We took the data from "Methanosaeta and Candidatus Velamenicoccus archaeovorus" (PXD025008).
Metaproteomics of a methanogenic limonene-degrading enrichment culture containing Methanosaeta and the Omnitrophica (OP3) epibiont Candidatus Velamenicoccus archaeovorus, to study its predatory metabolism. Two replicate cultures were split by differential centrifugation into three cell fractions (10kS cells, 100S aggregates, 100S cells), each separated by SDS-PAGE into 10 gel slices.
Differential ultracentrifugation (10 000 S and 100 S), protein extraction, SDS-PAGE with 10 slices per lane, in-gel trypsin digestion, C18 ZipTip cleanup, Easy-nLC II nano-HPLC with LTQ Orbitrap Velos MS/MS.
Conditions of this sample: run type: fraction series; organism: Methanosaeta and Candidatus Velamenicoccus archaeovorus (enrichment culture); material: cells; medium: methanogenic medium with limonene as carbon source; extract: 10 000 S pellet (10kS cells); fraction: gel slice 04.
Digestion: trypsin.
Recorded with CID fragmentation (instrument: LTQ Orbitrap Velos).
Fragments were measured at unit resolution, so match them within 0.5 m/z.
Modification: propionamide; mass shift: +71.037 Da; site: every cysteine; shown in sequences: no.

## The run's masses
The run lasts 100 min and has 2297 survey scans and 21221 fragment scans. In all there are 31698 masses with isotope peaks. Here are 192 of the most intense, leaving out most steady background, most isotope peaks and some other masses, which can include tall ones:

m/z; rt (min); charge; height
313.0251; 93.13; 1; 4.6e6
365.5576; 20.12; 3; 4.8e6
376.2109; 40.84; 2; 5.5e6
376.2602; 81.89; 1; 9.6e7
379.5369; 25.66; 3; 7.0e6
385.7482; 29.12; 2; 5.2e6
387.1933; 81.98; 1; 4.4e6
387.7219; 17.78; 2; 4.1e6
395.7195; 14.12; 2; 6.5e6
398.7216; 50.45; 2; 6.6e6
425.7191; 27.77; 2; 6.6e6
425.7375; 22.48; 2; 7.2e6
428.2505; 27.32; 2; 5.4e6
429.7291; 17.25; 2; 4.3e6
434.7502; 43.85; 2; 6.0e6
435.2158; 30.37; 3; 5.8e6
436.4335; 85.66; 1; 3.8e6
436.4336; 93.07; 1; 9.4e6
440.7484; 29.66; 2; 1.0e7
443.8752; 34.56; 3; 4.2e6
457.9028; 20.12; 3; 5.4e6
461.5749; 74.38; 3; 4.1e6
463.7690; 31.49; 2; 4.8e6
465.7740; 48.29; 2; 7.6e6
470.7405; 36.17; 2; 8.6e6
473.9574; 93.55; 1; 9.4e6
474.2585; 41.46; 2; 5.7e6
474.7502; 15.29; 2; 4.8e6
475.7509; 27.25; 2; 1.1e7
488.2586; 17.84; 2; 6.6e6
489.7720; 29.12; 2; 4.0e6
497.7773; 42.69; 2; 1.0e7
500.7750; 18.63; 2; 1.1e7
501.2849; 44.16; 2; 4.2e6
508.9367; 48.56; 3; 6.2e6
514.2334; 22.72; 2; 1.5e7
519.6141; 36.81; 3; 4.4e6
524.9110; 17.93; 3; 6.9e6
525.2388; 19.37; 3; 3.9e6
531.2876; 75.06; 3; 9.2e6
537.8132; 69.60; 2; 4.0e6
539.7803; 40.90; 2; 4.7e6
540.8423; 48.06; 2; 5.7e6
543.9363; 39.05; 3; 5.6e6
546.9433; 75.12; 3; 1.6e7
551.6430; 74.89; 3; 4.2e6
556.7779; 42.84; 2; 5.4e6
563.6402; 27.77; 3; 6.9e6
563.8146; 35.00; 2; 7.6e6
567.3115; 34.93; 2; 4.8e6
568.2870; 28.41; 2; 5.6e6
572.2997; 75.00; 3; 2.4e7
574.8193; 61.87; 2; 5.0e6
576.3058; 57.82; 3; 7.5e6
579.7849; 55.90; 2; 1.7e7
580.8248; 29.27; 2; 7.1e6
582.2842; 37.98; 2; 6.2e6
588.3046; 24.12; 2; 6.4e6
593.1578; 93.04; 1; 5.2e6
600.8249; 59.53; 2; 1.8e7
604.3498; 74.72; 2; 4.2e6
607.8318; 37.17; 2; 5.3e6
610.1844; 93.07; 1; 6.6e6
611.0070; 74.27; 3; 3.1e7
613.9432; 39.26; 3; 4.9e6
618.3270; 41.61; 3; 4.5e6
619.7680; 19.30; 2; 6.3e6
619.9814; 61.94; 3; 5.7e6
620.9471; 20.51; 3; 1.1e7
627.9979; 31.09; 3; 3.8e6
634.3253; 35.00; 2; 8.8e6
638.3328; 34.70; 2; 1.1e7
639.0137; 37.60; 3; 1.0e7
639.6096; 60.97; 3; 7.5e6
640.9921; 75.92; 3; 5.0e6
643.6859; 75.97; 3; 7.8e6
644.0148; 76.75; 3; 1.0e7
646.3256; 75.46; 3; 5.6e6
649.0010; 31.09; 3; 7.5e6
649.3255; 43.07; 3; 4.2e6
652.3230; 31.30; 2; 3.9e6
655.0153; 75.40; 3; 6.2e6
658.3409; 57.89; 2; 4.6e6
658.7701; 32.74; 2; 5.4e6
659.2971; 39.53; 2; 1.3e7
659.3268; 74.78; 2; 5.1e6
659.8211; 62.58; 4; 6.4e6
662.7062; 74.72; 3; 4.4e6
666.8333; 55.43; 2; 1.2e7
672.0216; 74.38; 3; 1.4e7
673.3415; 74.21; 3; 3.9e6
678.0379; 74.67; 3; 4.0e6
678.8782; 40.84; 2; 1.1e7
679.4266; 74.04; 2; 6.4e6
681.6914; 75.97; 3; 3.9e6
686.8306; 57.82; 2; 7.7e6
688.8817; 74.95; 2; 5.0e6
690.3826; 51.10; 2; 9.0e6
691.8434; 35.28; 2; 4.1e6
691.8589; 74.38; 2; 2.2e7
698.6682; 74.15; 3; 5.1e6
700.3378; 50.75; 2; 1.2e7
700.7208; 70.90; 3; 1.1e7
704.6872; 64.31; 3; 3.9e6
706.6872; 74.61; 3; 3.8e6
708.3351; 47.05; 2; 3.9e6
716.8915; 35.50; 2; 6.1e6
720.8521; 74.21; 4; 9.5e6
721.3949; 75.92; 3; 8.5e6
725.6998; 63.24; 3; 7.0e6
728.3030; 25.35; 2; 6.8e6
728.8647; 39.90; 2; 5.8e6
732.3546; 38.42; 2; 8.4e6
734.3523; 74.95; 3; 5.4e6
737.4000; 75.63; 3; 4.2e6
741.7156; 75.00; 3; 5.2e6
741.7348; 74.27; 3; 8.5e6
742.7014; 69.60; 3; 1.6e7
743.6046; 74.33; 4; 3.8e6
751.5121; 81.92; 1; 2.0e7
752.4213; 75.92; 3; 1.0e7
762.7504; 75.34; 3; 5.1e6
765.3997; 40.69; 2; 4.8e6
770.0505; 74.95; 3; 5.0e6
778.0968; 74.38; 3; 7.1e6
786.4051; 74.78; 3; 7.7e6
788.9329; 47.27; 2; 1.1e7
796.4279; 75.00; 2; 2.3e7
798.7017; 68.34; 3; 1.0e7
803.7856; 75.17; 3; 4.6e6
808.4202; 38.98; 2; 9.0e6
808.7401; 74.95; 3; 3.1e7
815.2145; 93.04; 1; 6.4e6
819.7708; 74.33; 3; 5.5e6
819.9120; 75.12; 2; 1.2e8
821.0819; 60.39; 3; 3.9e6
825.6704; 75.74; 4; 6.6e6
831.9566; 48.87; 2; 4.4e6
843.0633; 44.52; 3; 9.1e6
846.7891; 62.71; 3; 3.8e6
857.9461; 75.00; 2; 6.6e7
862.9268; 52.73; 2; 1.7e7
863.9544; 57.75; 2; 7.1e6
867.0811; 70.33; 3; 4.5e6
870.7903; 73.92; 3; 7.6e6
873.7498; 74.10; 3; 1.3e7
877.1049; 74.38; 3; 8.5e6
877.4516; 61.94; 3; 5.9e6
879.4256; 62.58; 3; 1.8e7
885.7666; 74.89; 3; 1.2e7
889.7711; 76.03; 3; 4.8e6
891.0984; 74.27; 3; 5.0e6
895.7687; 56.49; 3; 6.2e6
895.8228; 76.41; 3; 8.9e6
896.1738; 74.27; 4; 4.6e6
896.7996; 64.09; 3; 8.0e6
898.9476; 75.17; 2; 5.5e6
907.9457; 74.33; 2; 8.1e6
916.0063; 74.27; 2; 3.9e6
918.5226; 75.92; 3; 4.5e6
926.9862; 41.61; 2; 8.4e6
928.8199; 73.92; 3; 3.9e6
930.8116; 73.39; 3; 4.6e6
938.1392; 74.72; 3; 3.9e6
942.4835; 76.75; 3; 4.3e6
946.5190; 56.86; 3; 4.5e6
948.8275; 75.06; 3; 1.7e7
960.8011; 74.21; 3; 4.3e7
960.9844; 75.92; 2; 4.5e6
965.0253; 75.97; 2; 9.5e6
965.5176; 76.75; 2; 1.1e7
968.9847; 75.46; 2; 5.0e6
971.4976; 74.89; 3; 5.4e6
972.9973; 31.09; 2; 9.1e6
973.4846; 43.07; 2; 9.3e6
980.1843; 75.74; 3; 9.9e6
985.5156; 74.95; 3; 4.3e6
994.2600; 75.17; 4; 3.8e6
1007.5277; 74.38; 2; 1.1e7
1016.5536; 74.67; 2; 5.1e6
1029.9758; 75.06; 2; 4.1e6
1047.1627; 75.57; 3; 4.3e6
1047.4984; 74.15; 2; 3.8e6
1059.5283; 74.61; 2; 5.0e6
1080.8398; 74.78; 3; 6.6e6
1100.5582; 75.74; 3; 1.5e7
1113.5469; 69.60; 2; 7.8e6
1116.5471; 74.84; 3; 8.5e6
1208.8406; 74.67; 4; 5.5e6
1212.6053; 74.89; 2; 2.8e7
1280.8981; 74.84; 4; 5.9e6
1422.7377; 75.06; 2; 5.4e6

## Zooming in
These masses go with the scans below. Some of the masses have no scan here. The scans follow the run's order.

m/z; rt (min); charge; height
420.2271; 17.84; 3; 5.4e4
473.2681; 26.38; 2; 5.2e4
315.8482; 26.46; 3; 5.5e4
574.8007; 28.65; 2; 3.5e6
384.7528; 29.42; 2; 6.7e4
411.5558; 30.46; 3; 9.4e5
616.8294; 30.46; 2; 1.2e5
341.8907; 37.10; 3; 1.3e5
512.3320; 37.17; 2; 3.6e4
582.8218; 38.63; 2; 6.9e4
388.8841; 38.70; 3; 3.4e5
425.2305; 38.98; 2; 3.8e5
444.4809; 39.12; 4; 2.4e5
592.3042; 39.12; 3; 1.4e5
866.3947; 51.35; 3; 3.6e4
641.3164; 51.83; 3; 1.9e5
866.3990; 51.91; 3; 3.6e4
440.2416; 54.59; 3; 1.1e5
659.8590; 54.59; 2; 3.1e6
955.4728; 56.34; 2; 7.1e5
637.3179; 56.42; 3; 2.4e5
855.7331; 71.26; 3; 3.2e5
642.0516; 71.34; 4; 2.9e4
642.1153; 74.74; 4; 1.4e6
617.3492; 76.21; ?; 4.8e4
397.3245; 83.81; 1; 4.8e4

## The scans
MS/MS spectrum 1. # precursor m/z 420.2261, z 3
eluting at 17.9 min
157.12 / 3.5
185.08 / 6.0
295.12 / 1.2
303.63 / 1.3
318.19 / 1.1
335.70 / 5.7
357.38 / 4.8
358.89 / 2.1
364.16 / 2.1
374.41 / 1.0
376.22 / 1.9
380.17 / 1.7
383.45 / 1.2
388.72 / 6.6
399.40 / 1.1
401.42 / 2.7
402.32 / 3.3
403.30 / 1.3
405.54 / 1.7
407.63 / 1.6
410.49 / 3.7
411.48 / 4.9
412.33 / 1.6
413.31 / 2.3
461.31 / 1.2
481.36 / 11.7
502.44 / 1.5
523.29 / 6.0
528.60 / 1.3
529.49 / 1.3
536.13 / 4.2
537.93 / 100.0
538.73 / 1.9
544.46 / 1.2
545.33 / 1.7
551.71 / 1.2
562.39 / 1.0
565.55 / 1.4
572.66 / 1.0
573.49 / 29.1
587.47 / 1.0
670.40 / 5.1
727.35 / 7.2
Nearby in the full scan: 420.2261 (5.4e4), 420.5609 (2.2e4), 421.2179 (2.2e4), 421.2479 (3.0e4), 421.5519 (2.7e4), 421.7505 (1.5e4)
Identified fragments:
- 481.36: y9²⁺
- 537.93: y10²⁺ +I
- 573.49: y11²⁺ +A
- 185.08: b2 +LA
- 413.31: b4 +ID
- 670.40: b6 +QE
- 335.70: b6²⁺
- 727.35: b7 +G
- 364.16: b7²⁺
- 523.29: b5-H2O
- 157.12: a2
What it could be:
  LAIDQEGAGKEK (firm)

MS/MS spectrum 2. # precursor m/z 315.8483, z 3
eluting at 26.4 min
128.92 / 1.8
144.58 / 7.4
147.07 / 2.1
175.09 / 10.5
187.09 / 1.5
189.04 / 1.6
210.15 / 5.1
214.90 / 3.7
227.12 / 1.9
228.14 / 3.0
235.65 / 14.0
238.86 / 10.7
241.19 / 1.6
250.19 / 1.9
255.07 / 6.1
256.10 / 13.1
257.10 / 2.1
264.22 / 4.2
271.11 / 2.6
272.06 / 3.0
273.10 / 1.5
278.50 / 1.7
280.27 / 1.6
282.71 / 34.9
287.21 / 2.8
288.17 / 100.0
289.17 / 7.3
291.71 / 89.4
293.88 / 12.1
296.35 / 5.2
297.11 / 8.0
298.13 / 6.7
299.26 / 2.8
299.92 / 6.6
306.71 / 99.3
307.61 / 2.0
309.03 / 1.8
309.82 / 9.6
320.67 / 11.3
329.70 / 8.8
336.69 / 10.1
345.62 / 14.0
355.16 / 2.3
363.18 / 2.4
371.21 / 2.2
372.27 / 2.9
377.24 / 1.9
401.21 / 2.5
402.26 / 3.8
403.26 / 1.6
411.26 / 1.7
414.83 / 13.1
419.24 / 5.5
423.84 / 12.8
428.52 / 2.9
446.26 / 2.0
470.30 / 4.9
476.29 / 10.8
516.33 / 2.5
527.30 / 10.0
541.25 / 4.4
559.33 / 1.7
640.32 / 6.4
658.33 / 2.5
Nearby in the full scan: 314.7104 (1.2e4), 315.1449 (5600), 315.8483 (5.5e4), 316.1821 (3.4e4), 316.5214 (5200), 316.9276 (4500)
Identified fragments:
- 175.09: y1 +R
- 288.17: y2 +L
- 419.24: y3 +M
- 210.15: y3²⁺
- 476.29: y4 +G
- 238.86: y4²⁺
- 345.62: y6²⁺ +VD
- 423.84: y7²⁺ +R
- 282.71: y7³⁺
- 256.10: b2 +VR
- 355.16: b3 +V
- 470.30: b4 +D
- 235.65: b4²⁺
- 527.30: b5 +G
- 264.22: b5²⁺
- 658.33: b6 +M
- 329.70: b6²⁺
- 271.11: y2-NH3
- 401.21: y3-H2O
- 336.69: y6-H2O²⁺
- 414.83: y7-H2O²⁺
- 640.32: b6-H2O
- 320.67: b6-H2O²⁺
- 228.14: a2
- 309.82: prec-H2O³⁺
What it could be:
  VRVDGMLR (firm)

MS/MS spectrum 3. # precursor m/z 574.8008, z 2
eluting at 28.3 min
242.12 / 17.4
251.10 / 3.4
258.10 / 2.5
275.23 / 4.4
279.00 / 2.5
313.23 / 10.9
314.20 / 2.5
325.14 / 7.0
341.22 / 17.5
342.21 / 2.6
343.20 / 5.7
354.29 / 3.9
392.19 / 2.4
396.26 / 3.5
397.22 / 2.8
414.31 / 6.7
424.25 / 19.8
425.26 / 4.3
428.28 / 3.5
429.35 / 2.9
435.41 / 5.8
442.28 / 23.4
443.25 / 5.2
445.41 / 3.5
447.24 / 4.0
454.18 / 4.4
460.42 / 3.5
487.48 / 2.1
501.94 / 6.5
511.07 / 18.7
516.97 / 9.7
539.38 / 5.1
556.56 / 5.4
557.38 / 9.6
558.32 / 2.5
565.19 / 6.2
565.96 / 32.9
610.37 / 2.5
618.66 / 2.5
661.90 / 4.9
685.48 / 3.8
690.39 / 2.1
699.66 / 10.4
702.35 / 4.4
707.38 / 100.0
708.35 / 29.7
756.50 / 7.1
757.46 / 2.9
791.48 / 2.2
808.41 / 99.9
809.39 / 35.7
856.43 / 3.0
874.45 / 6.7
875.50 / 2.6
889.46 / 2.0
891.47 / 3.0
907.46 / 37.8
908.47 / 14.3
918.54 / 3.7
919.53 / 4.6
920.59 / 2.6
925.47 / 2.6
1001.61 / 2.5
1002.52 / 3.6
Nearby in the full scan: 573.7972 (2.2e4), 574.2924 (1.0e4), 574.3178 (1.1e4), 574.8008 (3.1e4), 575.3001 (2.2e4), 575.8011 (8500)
Identified fragments:
- 275.23: y2 +QK
- 447.24: y4 +GD
- 610.37: y5 +Y
- 707.38: y6 +P
- 808.41: y7 +T
- 907.46: y8 +V
- 511.07: y9²⁺ +I
- 242.12: b3 +AGI
- 341.22: b4 +V
- 442.28: b5 +T
- 702.35: b7 +PY
- 874.45: b9 +GD
- 690.39: y6-NH3
- 889.46: y8-H2O
- 424.25: b5-H2O
- 856.43: b9-H2O
- 313.23: a4
- 414.31: a5
- 565.96: prec-H2O²⁺
- 425.26: b5-H2O isotope
- 443.25: b5 isotope
- 708.35: y6 isotope
- 809.39: y7 isotope
- 875.50: b9 isotope
- 908.47: y8 isotope
What it could be:
  AGIVTPYGDQK (firm)

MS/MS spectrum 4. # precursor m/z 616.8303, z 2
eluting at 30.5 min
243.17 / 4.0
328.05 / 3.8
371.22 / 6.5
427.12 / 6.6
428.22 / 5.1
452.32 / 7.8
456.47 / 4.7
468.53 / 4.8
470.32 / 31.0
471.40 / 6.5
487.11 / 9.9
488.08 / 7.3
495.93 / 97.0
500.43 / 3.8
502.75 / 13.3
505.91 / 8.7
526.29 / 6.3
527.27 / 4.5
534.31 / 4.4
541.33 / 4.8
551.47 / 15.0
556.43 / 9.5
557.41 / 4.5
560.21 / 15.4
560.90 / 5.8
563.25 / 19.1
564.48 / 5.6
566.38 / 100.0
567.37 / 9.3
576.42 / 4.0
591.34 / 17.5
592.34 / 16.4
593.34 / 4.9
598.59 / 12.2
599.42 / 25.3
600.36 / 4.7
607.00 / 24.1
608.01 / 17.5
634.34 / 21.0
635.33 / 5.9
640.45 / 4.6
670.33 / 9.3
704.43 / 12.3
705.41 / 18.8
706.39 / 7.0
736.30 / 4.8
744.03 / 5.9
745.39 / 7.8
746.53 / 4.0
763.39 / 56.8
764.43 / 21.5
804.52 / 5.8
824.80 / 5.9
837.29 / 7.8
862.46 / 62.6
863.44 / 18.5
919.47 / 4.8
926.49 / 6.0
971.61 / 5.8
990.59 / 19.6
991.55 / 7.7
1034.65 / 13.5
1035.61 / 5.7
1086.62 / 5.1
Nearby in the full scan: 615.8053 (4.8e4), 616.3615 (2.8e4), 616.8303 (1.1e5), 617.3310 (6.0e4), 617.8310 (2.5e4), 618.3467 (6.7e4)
Identified fragments:
- 563.25: y5
- 634.34: y6 +A
- 763.39: y7 +E
- 862.46: y8 +V
- 990.59: y9 +K
- 495.93: y9²⁺
- 243.17: b2 +IE
- 371.22: b3 +K
- 470.32: b4 +V
- 599.42: b5 +E
- 670.33: b6 +A
- 971.61: b9 +PFG
- 1086.62: b10 +D
- 745.39: y7-H2O
- 551.47: y10-H2O²⁺
- 452.32: b4-H2O
- 471.40: b4 isotope
- 600.36: b5 isotope
- 635.33: y6 isotope
- 746.53: y7-H2O isotope
- 764.43: y7 isotope
- 863.44: y8 isotope
- 991.55: y9 isotope
What it could be:
  IEKVEAPFGDK (firm)

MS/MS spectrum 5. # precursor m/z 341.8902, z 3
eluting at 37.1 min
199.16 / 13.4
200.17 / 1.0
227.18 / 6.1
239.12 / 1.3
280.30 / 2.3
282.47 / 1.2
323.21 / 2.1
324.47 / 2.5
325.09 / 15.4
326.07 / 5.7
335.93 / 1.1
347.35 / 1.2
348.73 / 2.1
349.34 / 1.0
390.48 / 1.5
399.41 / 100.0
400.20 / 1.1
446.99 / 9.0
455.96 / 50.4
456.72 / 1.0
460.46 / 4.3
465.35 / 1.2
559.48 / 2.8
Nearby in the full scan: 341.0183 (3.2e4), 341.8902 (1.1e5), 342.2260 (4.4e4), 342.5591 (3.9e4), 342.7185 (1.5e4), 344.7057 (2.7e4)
Identified fragments:
- 460.46: y4
- 559.48: y5 +V
- 280.30: y5²⁺
- 348.73: y6²⁺ +H
- 399.41: y7²⁺ +T
- 455.96: y8²⁺ +L
- 227.18: b2 +LL
- 465.35: b4 +TH
- 446.99: y8-H2O²⁺
- 199.16: a2
What it could be:
  LLTHVLSLK (firm)

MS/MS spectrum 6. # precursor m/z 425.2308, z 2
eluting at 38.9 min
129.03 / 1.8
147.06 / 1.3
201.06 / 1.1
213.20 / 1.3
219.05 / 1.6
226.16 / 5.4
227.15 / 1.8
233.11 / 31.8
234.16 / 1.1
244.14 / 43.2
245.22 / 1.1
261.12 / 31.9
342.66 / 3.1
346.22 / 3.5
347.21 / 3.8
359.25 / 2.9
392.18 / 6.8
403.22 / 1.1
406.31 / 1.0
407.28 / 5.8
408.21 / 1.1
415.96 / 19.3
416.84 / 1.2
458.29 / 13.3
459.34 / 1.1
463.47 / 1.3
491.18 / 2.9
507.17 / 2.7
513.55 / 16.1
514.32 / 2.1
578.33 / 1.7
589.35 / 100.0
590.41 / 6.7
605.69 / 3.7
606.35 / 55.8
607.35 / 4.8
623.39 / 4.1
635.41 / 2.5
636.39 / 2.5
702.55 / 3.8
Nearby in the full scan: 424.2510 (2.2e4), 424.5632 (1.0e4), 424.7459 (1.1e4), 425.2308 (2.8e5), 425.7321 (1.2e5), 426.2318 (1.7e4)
Identified fragments:
- 244.14: y2 +PK
- 359.25: y3 +D
- 458.29: y4 +V
- 589.35: y5 +M
- 702.55: y6 +L
- 261.12: b2 +FL
- 392.18: b3 +M
- 491.18: b4 +V
- 606.35: b5 +D
- 226.16: y2-H2O
- 233.11: a2
- 415.96: prec-H2O²⁺
- 459.34: y4 isotope
- 590.41: y5 isotope
- 607.35: b5 isotope
What it could be:
  FLMVDPK (firm)

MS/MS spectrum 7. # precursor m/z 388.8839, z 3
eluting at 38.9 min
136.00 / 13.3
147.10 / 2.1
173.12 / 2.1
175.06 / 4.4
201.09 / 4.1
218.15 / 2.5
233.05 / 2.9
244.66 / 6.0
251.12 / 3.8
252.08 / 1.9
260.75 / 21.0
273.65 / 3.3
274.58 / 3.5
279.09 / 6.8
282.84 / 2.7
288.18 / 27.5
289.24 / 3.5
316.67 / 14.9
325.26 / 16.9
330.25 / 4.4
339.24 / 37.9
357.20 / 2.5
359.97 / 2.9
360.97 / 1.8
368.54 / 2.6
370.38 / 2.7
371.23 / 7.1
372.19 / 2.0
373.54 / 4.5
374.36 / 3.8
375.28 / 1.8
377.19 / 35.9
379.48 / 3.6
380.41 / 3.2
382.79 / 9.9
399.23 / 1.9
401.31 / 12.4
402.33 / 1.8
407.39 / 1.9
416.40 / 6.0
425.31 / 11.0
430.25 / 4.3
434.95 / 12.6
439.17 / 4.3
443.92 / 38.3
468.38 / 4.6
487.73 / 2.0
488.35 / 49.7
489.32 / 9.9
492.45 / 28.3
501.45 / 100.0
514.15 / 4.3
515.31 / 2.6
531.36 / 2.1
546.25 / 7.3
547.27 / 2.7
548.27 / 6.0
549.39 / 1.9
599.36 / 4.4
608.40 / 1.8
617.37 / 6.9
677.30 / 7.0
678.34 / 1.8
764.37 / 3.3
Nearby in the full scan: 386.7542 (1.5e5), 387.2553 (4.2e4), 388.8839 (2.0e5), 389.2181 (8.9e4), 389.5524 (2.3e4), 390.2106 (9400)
Identified fragments:
- 175.06: y1 +R
- 288.18: y2 +I
- 401.31: y3 +L
- 488.35: y4 +S
- 244.66: y4²⁺
- 617.37: y5 +E
- 443.92: y7²⁺ +RI
- 501.45: y8²⁺ +D
- 279.09: b2 +YD
- 548.27: b4 +RI
- 677.30: b5 +E
- 339.24: b5²⁺
- 764.37: b6 +S
- 382.79: b6²⁺
- 439.17: b7²⁺ +L
- 599.36: y5-H2O
- 434.95: y7-H2O²⁺
- 492.45: y8-H2O²⁺
- 251.12: a2
- 136.00: imm. Y
- 402.33: y3 isotope
- 489.32: y4 isotope
- 549.39: b4 isotope
- 678.34: b5 isotope
What it could be:
  YDRIESLIR (firm)

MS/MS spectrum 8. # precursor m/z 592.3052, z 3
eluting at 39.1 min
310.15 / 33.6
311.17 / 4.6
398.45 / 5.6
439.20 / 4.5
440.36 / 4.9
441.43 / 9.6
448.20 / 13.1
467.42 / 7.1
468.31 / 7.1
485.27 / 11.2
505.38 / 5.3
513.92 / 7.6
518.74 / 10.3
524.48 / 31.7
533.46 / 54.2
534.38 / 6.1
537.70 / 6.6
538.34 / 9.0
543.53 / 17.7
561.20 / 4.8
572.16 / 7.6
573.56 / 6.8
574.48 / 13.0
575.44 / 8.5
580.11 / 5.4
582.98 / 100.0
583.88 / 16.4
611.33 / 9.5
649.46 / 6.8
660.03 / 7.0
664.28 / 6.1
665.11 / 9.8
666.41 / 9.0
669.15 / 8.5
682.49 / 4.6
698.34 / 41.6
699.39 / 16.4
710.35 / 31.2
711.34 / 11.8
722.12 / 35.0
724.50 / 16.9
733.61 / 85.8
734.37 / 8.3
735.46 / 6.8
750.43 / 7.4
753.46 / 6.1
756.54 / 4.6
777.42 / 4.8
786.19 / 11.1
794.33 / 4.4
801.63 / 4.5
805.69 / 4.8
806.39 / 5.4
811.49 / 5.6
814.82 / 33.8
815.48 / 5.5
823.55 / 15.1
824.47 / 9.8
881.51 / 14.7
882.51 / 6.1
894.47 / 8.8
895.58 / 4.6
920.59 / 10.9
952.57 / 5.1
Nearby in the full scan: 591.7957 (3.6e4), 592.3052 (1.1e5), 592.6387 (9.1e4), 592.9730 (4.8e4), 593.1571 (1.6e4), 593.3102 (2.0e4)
Identified fragments:
- 310.15: y2 +YK
- 538.34: y4 +VE
- 666.41: y5 +K
- 881.51: y7 +SQ
- 441.43: y7²⁺
- 952.57: y8 +A
- 533.46: y9²⁺ +L
- 722.12: y12²⁺ +DFD
- 786.19: y13²⁺ +K
- 448.20: b4
- 710.35: b6 +FD
- 823.55: b7 +L
- 894.47: b8 +A
- 669.15: b12²⁺
- 733.61: b13²⁺ +E
- 724.50: b13-H2O²⁺
- 524.48: y13³⁺ or y9-H2O²⁺
- 814.82: b14²⁺ or y14²⁺
- 711.34: b6 isotope
- 824.47: b7 isotope
- 882.51: y7 isotope
- 895.58: b8 isotope
What it could be:
  FGKDFDLASQKVEYK (firm)

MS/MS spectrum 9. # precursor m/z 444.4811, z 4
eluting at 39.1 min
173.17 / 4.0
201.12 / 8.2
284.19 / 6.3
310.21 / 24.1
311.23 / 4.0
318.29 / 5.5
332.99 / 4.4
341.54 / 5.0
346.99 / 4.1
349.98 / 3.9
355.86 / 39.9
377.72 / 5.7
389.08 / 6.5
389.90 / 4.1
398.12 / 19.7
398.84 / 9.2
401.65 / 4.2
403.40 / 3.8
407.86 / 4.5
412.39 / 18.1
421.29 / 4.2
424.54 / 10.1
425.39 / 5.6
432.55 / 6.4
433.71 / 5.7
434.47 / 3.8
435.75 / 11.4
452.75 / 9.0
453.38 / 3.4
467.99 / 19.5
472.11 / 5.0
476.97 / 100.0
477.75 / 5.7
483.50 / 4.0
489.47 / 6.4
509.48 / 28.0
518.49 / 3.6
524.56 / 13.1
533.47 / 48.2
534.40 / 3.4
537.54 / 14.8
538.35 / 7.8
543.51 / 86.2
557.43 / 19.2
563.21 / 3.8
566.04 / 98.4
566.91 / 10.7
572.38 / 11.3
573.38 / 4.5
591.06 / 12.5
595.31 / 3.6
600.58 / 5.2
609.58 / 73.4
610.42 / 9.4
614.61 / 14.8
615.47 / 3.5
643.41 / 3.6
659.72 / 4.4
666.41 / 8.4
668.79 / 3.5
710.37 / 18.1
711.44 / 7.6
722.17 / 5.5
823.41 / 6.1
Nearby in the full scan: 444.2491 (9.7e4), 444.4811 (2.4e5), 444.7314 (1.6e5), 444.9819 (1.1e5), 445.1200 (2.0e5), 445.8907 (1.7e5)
The same neutral mass as scan 8, at another charge and at about the same time. Shared peaks include that scan's b6, b7, y2, y5 and y9²⁺.
Identified fragments:
- 310.21: y2 +YK
- 666.41: y5 +KVE
- 476.97: y8²⁺ +ASQ
- 533.47: y9²⁺ +L
- 591.06: y10²⁺ +D
- 543.51: y14³⁺
- 595.31: b5
- 710.37: b6 +D
- 823.41: b7 +L
- 412.39: b7²⁺
- 467.99: y8-H2O²⁺
- 355.86: b6²⁺ or y9³⁺
- 524.56: y13³⁺ or y9-H2O²⁺
- 711.44: b6 isotope
What it could be:
  FGKDFDLASQKVEYK (firm)

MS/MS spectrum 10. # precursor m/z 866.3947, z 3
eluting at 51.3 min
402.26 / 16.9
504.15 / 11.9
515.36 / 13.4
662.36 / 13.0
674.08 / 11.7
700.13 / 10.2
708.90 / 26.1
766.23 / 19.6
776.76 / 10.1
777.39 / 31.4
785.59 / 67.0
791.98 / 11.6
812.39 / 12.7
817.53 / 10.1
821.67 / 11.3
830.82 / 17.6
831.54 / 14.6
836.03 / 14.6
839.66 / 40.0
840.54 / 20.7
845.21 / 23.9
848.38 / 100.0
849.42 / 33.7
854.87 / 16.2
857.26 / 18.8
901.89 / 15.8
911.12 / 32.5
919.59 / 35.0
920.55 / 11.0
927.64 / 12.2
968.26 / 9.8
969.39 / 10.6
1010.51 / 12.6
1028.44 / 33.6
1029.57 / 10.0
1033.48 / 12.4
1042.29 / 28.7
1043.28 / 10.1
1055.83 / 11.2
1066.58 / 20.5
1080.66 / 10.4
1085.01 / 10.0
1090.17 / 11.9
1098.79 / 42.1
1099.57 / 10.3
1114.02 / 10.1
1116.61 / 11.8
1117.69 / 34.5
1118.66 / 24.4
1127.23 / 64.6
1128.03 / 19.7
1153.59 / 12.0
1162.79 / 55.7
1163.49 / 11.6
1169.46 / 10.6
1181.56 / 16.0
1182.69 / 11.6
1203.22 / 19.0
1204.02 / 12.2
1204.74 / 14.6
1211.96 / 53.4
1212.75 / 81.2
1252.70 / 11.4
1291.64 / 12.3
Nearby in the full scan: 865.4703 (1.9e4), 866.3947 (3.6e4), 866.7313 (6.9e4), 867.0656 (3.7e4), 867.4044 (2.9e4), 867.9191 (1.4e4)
Identified fragments:
- 402.26: y4
- 515.36: y5 +L
- 662.36: y6 +M[Oxidation]
- 777.39: y7 +D
- 848.38: y8 +A
- 919.59: y9 +A
- 1066.58: y10 +F
- 1181.56: y11 +D
- 1252.70: y12 +A
- 785.59: y15²⁺ +PGY
- 836.03: y16²⁺ +T
- 1080.66: y20²⁺
- 812.39: b7
- 1028.44: b9 +DT
- 766.23: b14²⁺
- 839.66: b15²⁺ +F
- 911.12: b17²⁺ +AA
- 1098.79: b20²⁺ +DM[Oxidation]L
- 1127.23: b21²⁺ +G
- 1162.79: b22²⁺ +A
- 1211.96: b23²⁺ +V
- 830.82: b15-H2O²⁺
- 901.89: b17-H2O²⁺
- 1153.59: b22-H2O²⁺
- 1203.22: b23-H2O²⁺
- 849.42: y8 isotope
- 920.55: y9 isotope
- 1029.57: b9 isotope
- 1182.69: y11 isotope
What it could be:
  NHSVQM[Oxidation]VDTPGYADFAADM[Oxidation]LGAVR (firm)

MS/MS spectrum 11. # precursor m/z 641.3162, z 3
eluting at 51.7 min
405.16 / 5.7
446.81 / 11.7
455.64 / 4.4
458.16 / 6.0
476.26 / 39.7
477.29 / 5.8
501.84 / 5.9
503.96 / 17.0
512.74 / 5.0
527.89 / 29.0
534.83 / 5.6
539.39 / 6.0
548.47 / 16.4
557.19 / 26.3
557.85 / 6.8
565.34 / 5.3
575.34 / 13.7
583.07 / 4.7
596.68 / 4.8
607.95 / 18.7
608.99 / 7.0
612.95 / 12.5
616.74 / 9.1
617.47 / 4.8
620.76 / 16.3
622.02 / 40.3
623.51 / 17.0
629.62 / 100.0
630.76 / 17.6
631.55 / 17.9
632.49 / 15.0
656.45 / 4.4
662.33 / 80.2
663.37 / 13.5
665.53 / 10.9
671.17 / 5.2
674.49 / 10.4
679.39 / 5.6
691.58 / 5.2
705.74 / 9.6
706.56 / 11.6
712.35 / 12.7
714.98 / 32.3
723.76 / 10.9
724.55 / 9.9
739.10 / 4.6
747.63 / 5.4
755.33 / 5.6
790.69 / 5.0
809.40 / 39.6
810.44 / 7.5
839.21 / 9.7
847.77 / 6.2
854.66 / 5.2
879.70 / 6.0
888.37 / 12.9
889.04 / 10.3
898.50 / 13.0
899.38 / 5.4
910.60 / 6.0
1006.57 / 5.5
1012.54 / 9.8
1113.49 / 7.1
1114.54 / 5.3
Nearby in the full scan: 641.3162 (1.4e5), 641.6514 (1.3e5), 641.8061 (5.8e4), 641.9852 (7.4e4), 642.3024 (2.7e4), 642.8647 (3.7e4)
Identified fragments:
- 476.26: y4
- 575.34: y5 +V
- 662.33: y6 +S
- 809.40: y7 +F
- 405.16: y7²⁺
- 910.60: y8 +T
- 455.64: y8²⁺
- 512.74: y9²⁺ +N
- 679.39: y12²⁺ +FGE
- 565.34: b5
- 712.35: b6 +F
- 898.50: b8 +GE
- 1012.54: b9 +N
- 1113.49: b10 +T
- 557.19: b10²⁺
- 674.49: b12²⁺ +FS
- 723.76: b13²⁺ +V
- 446.81: y8-H2O²⁺
- 548.47: b10-H2O²⁺
- 622.02: b11-H2O²⁺
- 665.53: b12-H2O²⁺
- 714.98: b13-H2O²⁺
- 888.37: b16²⁺ or y16-H2O²⁺
- 477.29: y4 isotope
- 663.37: y6 isotope
- 810.44: y7 isotope
- 899.38: b8 isotope
- 1114.54: b10 isotope
What it could be:
  KVSSYFGENTFSVPTMK (firm)

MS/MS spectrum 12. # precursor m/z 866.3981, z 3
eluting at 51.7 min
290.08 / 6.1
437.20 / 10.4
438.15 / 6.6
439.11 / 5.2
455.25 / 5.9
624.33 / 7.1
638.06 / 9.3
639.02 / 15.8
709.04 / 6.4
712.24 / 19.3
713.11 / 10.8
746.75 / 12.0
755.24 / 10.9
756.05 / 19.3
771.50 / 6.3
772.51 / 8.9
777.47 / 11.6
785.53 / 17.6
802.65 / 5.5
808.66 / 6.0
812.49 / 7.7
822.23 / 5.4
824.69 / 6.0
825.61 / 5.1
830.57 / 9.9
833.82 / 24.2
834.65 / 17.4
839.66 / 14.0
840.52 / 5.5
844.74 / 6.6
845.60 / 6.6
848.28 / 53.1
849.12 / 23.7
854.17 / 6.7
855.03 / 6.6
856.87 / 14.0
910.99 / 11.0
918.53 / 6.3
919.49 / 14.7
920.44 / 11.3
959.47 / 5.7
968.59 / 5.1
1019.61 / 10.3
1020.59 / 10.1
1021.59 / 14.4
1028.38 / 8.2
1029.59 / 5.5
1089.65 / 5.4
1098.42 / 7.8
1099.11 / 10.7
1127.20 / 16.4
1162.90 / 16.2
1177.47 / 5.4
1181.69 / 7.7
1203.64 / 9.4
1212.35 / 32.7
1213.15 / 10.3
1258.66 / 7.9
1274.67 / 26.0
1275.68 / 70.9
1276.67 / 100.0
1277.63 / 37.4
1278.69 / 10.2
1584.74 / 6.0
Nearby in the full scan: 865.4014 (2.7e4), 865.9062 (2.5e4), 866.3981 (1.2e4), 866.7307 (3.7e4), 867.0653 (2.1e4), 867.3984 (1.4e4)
The same precursor as scan 10 and at about the same time. Shared peaks include scan 10's b21²⁺, b22²⁺, b23²⁺, y7, y8, y9, y11 and y15²⁺.
Identified fragments:
- 777.47: y7
- 848.28: y8 +A
- 919.49: y9 +A
- 1181.69: y11 +DF
- 785.53: y15²⁺
- 812.49: b7
- 1028.38: b9 +DT
- 709.04: b13²⁺
- 839.66: b15²⁺ +DF
- 910.99: b17²⁺ +AA
- 968.59: b18²⁺ +D
- 1098.42: b20²⁺ +M[Oxidation]L
- 1127.20: b21²⁺ +G
- 1162.90: b22²⁺ +A
- 1212.35: b23²⁺ +V
- 959.47: b18-H2O²⁺
- 1089.65: b20-H2O²⁺
- 849.12: y8 isotope
What it could be:
  NHSVQM[Oxidation]VDTPGYADFAADM[Oxidation]LGAVR (firm)

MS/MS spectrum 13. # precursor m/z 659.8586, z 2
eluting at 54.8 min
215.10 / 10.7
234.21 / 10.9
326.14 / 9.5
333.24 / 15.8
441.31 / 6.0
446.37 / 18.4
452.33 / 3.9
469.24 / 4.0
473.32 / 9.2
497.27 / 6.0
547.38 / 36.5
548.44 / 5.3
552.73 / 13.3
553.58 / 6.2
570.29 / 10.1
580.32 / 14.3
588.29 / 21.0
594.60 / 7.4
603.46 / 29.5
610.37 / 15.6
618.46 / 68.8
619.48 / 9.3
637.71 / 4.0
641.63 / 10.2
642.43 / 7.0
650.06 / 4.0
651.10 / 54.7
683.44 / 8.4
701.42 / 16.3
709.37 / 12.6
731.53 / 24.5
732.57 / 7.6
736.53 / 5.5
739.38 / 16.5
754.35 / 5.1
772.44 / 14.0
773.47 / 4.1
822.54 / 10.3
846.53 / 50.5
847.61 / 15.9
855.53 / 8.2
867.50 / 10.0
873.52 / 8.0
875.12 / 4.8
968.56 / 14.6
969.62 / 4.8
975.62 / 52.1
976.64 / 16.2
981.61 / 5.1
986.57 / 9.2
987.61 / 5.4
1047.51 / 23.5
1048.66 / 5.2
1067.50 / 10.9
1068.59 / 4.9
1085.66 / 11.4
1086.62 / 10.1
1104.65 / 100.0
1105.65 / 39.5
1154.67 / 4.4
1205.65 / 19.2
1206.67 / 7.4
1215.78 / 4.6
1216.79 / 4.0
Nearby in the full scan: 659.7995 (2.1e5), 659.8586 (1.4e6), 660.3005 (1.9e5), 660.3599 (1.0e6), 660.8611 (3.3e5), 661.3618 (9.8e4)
Identified fragments:
- 234.21: y2 +SK
- 333.24: y3 +V
- 446.37: y4 +I
- 547.38: y5 +T
- 618.46: y6 +A
- 731.53: y7 +I
- 846.53: y8 +D
- 975.62: y9 +E
- 1104.65: y10 +E
- 1205.65: y11 +T
- 603.46: y11²⁺
- 215.10: b2 +IT
- 473.32: b4 +EE
- 588.29: b5 +D
- 701.42: b6 +I
- 772.44: b7 +A
- 873.52: b8 +T
- 986.57: b9 +I
- 1085.66: b10 +V
- 326.14: b3-H2O
- 570.29: b5-H2O
- 683.44: b6-H2O
- 754.35: b7-H2O
- 855.53: b8-H2O
- 968.56: b9-H2O
- 1154.67: b11-H2O
- 651.10: prec-H2O²⁺
- 548.44: y5 isotope
- 619.48: y6 isotope
- 732.57: y7 isotope
- 773.47: b7 isotope
- 847.61: y8 isotope
- 969.62: b9-H2O isotope
- 976.64: y9 isotope
- 987.61: b9 isotope
- 1105.65: y10 isotope
- 1206.67: y11 isotope
What it could be:
  ITEEDIATIVSK (firm)

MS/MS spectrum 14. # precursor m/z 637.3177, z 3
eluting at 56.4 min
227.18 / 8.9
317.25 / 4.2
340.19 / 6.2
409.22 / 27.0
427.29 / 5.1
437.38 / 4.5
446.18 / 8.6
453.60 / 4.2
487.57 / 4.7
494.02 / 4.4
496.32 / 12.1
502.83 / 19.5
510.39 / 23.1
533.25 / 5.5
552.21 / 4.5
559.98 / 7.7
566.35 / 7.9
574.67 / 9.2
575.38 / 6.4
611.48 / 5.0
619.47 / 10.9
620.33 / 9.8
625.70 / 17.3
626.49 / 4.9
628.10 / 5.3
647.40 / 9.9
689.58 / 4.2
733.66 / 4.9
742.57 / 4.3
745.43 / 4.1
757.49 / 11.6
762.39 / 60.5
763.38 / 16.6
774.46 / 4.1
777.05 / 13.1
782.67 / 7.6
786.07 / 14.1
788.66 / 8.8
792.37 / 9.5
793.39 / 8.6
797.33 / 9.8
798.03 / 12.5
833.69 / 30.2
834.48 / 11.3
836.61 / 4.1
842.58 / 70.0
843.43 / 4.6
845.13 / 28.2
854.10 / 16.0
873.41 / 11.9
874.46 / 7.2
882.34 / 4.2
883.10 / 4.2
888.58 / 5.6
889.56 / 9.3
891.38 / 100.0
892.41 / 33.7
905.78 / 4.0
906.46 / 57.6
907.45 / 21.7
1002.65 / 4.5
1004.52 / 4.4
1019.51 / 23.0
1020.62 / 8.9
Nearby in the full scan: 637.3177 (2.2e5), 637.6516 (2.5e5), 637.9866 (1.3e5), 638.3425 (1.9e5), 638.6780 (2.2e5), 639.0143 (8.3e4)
Identified fragments:
- 317.25: y3 +LGK
- 533.25: y5 +DT
- 647.40: y6 +N
- 762.39: y7 +D
- 891.38: y8 +E
- 446.18: y8²⁺
- 1004.52: y9 +I
- 502.83: y9²⁺
- 559.98: y10²⁺ +N
- 742.57: y13²⁺ +SDY
- 786.07: y14²⁺ +S
- 842.58: y15²⁺ +L
- 227.18: b2 +LL
- 340.19: b3 +L
- 427.29: b4 +S
- 792.37: b7 +SDY
- 906.46: b8 +N
- 1019.51: b9 +I
- 510.39: b9²⁺
- 574.67: b10²⁺ +E
- 797.33: b14²⁺
- 854.10: b15²⁺ +L
- 882.34: b16²⁺ +G
- 745.43: y7-NH3
- 777.05: y14-H2O²⁺
- 409.22: b4-H2O
- 496.32: b5-H2O
- 774.46: b7-H2O
- 845.13: b15-H2O²⁺
- 873.41: b16-H2O²⁺ or y8-H2O
- 763.38: y7 isotope
- 892.41: y8 isotope
- 907.45: b8 isotope
- 1020.62: b9 isotope
What it could be:
  LLLSSDYNIEDNDTLGK (firm)

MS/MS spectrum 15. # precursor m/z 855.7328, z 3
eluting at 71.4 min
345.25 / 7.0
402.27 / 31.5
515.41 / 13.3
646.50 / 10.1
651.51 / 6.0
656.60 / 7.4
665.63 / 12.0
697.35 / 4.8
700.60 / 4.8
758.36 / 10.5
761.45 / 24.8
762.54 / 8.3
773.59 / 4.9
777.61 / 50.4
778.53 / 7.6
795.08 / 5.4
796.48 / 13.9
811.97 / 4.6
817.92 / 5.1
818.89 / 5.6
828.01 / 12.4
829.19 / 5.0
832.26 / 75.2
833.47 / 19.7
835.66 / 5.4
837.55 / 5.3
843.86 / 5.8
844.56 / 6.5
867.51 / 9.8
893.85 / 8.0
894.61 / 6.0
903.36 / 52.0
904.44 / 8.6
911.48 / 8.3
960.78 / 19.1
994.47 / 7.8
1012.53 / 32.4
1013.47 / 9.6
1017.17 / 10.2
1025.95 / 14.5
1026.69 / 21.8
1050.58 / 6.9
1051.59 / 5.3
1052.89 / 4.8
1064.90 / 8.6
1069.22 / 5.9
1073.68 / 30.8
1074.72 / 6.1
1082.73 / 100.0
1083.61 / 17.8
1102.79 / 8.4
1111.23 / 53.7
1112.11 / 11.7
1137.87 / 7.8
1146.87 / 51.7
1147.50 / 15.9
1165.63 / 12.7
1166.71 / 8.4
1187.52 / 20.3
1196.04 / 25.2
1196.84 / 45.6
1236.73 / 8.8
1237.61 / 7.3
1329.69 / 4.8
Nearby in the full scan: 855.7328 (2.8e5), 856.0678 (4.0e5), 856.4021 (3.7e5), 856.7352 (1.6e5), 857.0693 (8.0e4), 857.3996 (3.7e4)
Compared with scan 10, this peptide measures about 31.99 Da lighter. Shared peaks include that scan's y4 and y5. Shifted by that mass, divided by the ion's charge: scan 10's b20²⁺ to 1082.73, b21²⁺ to 1111.23, b22²⁺ to 1146.87, b23²⁺ to 1196.04, y20²⁺ to 1064.90.
Identified fragments:
- 345.25: y3 +AVR
- 402.27: y4 +G
- 515.41: y5 +L
- 646.50: y6 +M
- 761.45: y7 +D
- 1050.58: y10 +FAA
- 1165.63: y11 +D
- 1236.73: y12 +A
- 700.60: y13²⁺ +Y
- 777.61: y15²⁺ +PG
- 828.01: y16²⁺ +T
- 1064.90: y20²⁺
- 697.35: b6
- 796.48: b7 +V
- 911.48: b8 +D
- 1012.53: b9 +T
- 1329.69: b12 +PGY
- 665.63: b12²⁺
- 758.36: b14²⁺ +AD
- 832.26: b15²⁺ +F
- 867.51: b16²⁺ +A
- 960.78: b18²⁺ +AD
- 1025.95: b19²⁺ +M
- 1082.73: b20²⁺ +L
- 1111.23: b21²⁺ +G
- 1146.87: b22²⁺ +A
- 1196.04: b23²⁺ +V
- 994.47: b9-H2O
- 1017.17: b19-H2O²⁺
- 1073.68: b20-H2O²⁺
- 903.36: b17²⁺ or y9
- 762.54: y7 isotope
- 1013.47: b9 isotope
- 1051.59: y10 isotope
- 1166.71: y11 isotope
- 1237.61: y12 isotope
What it could be:
  NHSVQMVDTPGYADFAADMLGAVR (firm)

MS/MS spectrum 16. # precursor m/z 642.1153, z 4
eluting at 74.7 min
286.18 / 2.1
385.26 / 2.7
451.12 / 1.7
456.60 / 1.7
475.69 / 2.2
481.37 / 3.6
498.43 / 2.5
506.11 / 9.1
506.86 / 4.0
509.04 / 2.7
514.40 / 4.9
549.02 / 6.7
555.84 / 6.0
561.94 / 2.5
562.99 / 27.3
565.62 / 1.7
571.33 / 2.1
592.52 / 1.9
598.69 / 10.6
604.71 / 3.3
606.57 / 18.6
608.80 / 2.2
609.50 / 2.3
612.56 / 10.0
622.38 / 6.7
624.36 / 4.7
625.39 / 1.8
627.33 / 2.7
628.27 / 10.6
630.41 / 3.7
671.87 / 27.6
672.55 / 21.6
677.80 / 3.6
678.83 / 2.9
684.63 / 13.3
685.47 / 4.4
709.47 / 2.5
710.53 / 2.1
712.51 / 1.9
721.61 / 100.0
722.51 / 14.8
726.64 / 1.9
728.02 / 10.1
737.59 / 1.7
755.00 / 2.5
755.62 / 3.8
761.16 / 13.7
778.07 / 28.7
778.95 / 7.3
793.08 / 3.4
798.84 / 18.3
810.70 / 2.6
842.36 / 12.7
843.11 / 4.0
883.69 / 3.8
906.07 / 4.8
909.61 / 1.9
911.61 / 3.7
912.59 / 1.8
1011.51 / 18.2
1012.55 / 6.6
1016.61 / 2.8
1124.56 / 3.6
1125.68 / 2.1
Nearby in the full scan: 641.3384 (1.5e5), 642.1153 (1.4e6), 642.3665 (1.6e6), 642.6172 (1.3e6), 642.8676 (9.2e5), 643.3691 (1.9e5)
Identified fragments:
- 911.61: y8
- 506.11: y9²⁺ +V
- 606.57: y11²⁺ +SN
- 671.87: y12²⁺ +M
- 778.07: y14²⁺ +IV
- 842.36: y15²⁺ +Q
- 906.07: y16²⁺ +Q
- 628.27: y17³⁺ +A
- 728.02: y20³⁺ +EGL
- 761.16: y21³⁺ +V
- 798.84: y22³⁺ +I
- 385.26: b4
- 514.40: b5 +E
- 571.33: b6 +G
- 684.63: b7 +L
- 755.62: b8 +A
- 883.69: b9 +Q
- 1011.51: b10 +Q
- 612.56: b12²⁺ +IV
- 562.99: y10²⁺ or b11²⁺
- 721.61: y13²⁺ or b14²⁺
- 912.59: y8 isotope
- 1012.55: b10 isotope
What it could be:
  TAIVEGLAQQIVMSNVPEVLIGKR (firm)

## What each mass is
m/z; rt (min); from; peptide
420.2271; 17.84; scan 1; LAIDQEGAGKEK
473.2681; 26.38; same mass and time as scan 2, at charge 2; VRVDGMLR
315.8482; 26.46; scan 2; VRVDGMLR
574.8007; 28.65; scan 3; AGIVTPYGDQK
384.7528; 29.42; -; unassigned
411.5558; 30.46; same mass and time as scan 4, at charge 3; IEKVEAPFGDK
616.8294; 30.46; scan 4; IEKVEAPFGDK
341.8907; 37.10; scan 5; LLTHVLSLK
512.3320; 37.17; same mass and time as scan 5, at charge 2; LLTHVLSLK
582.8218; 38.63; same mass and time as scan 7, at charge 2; YDRIESLIR
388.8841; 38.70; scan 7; YDRIESLIR
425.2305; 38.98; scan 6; FLMVDPK
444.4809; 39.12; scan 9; FGKDFDLASQKVEYK
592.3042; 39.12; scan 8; FGKDFDLASQKVEYK
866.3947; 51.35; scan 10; NHSVQM[Oxidation]VDTPGYADFAADM[Oxidation]LGAVR
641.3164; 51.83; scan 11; KVSSYFGENTFSVPTMK
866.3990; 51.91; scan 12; NHSVQM[Oxidation]VDTPGYADFAADM[Oxidation]LGAVR
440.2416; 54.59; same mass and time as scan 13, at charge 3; ITEEDIATIVSK
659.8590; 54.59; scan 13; ITEEDIATIVSK
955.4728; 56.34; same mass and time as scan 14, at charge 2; LLLSSDYNIEDNDTLGK
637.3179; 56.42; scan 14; LLLSSDYNIEDNDTLGK
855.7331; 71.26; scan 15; NHSVQMVDTPGYADFAADMLGAVR
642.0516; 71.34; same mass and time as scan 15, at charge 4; NHSVQMVDTPGYADFAADMLGAVR
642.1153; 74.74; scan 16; TAIVEGLAQQIVMSNVPEVLIGKR
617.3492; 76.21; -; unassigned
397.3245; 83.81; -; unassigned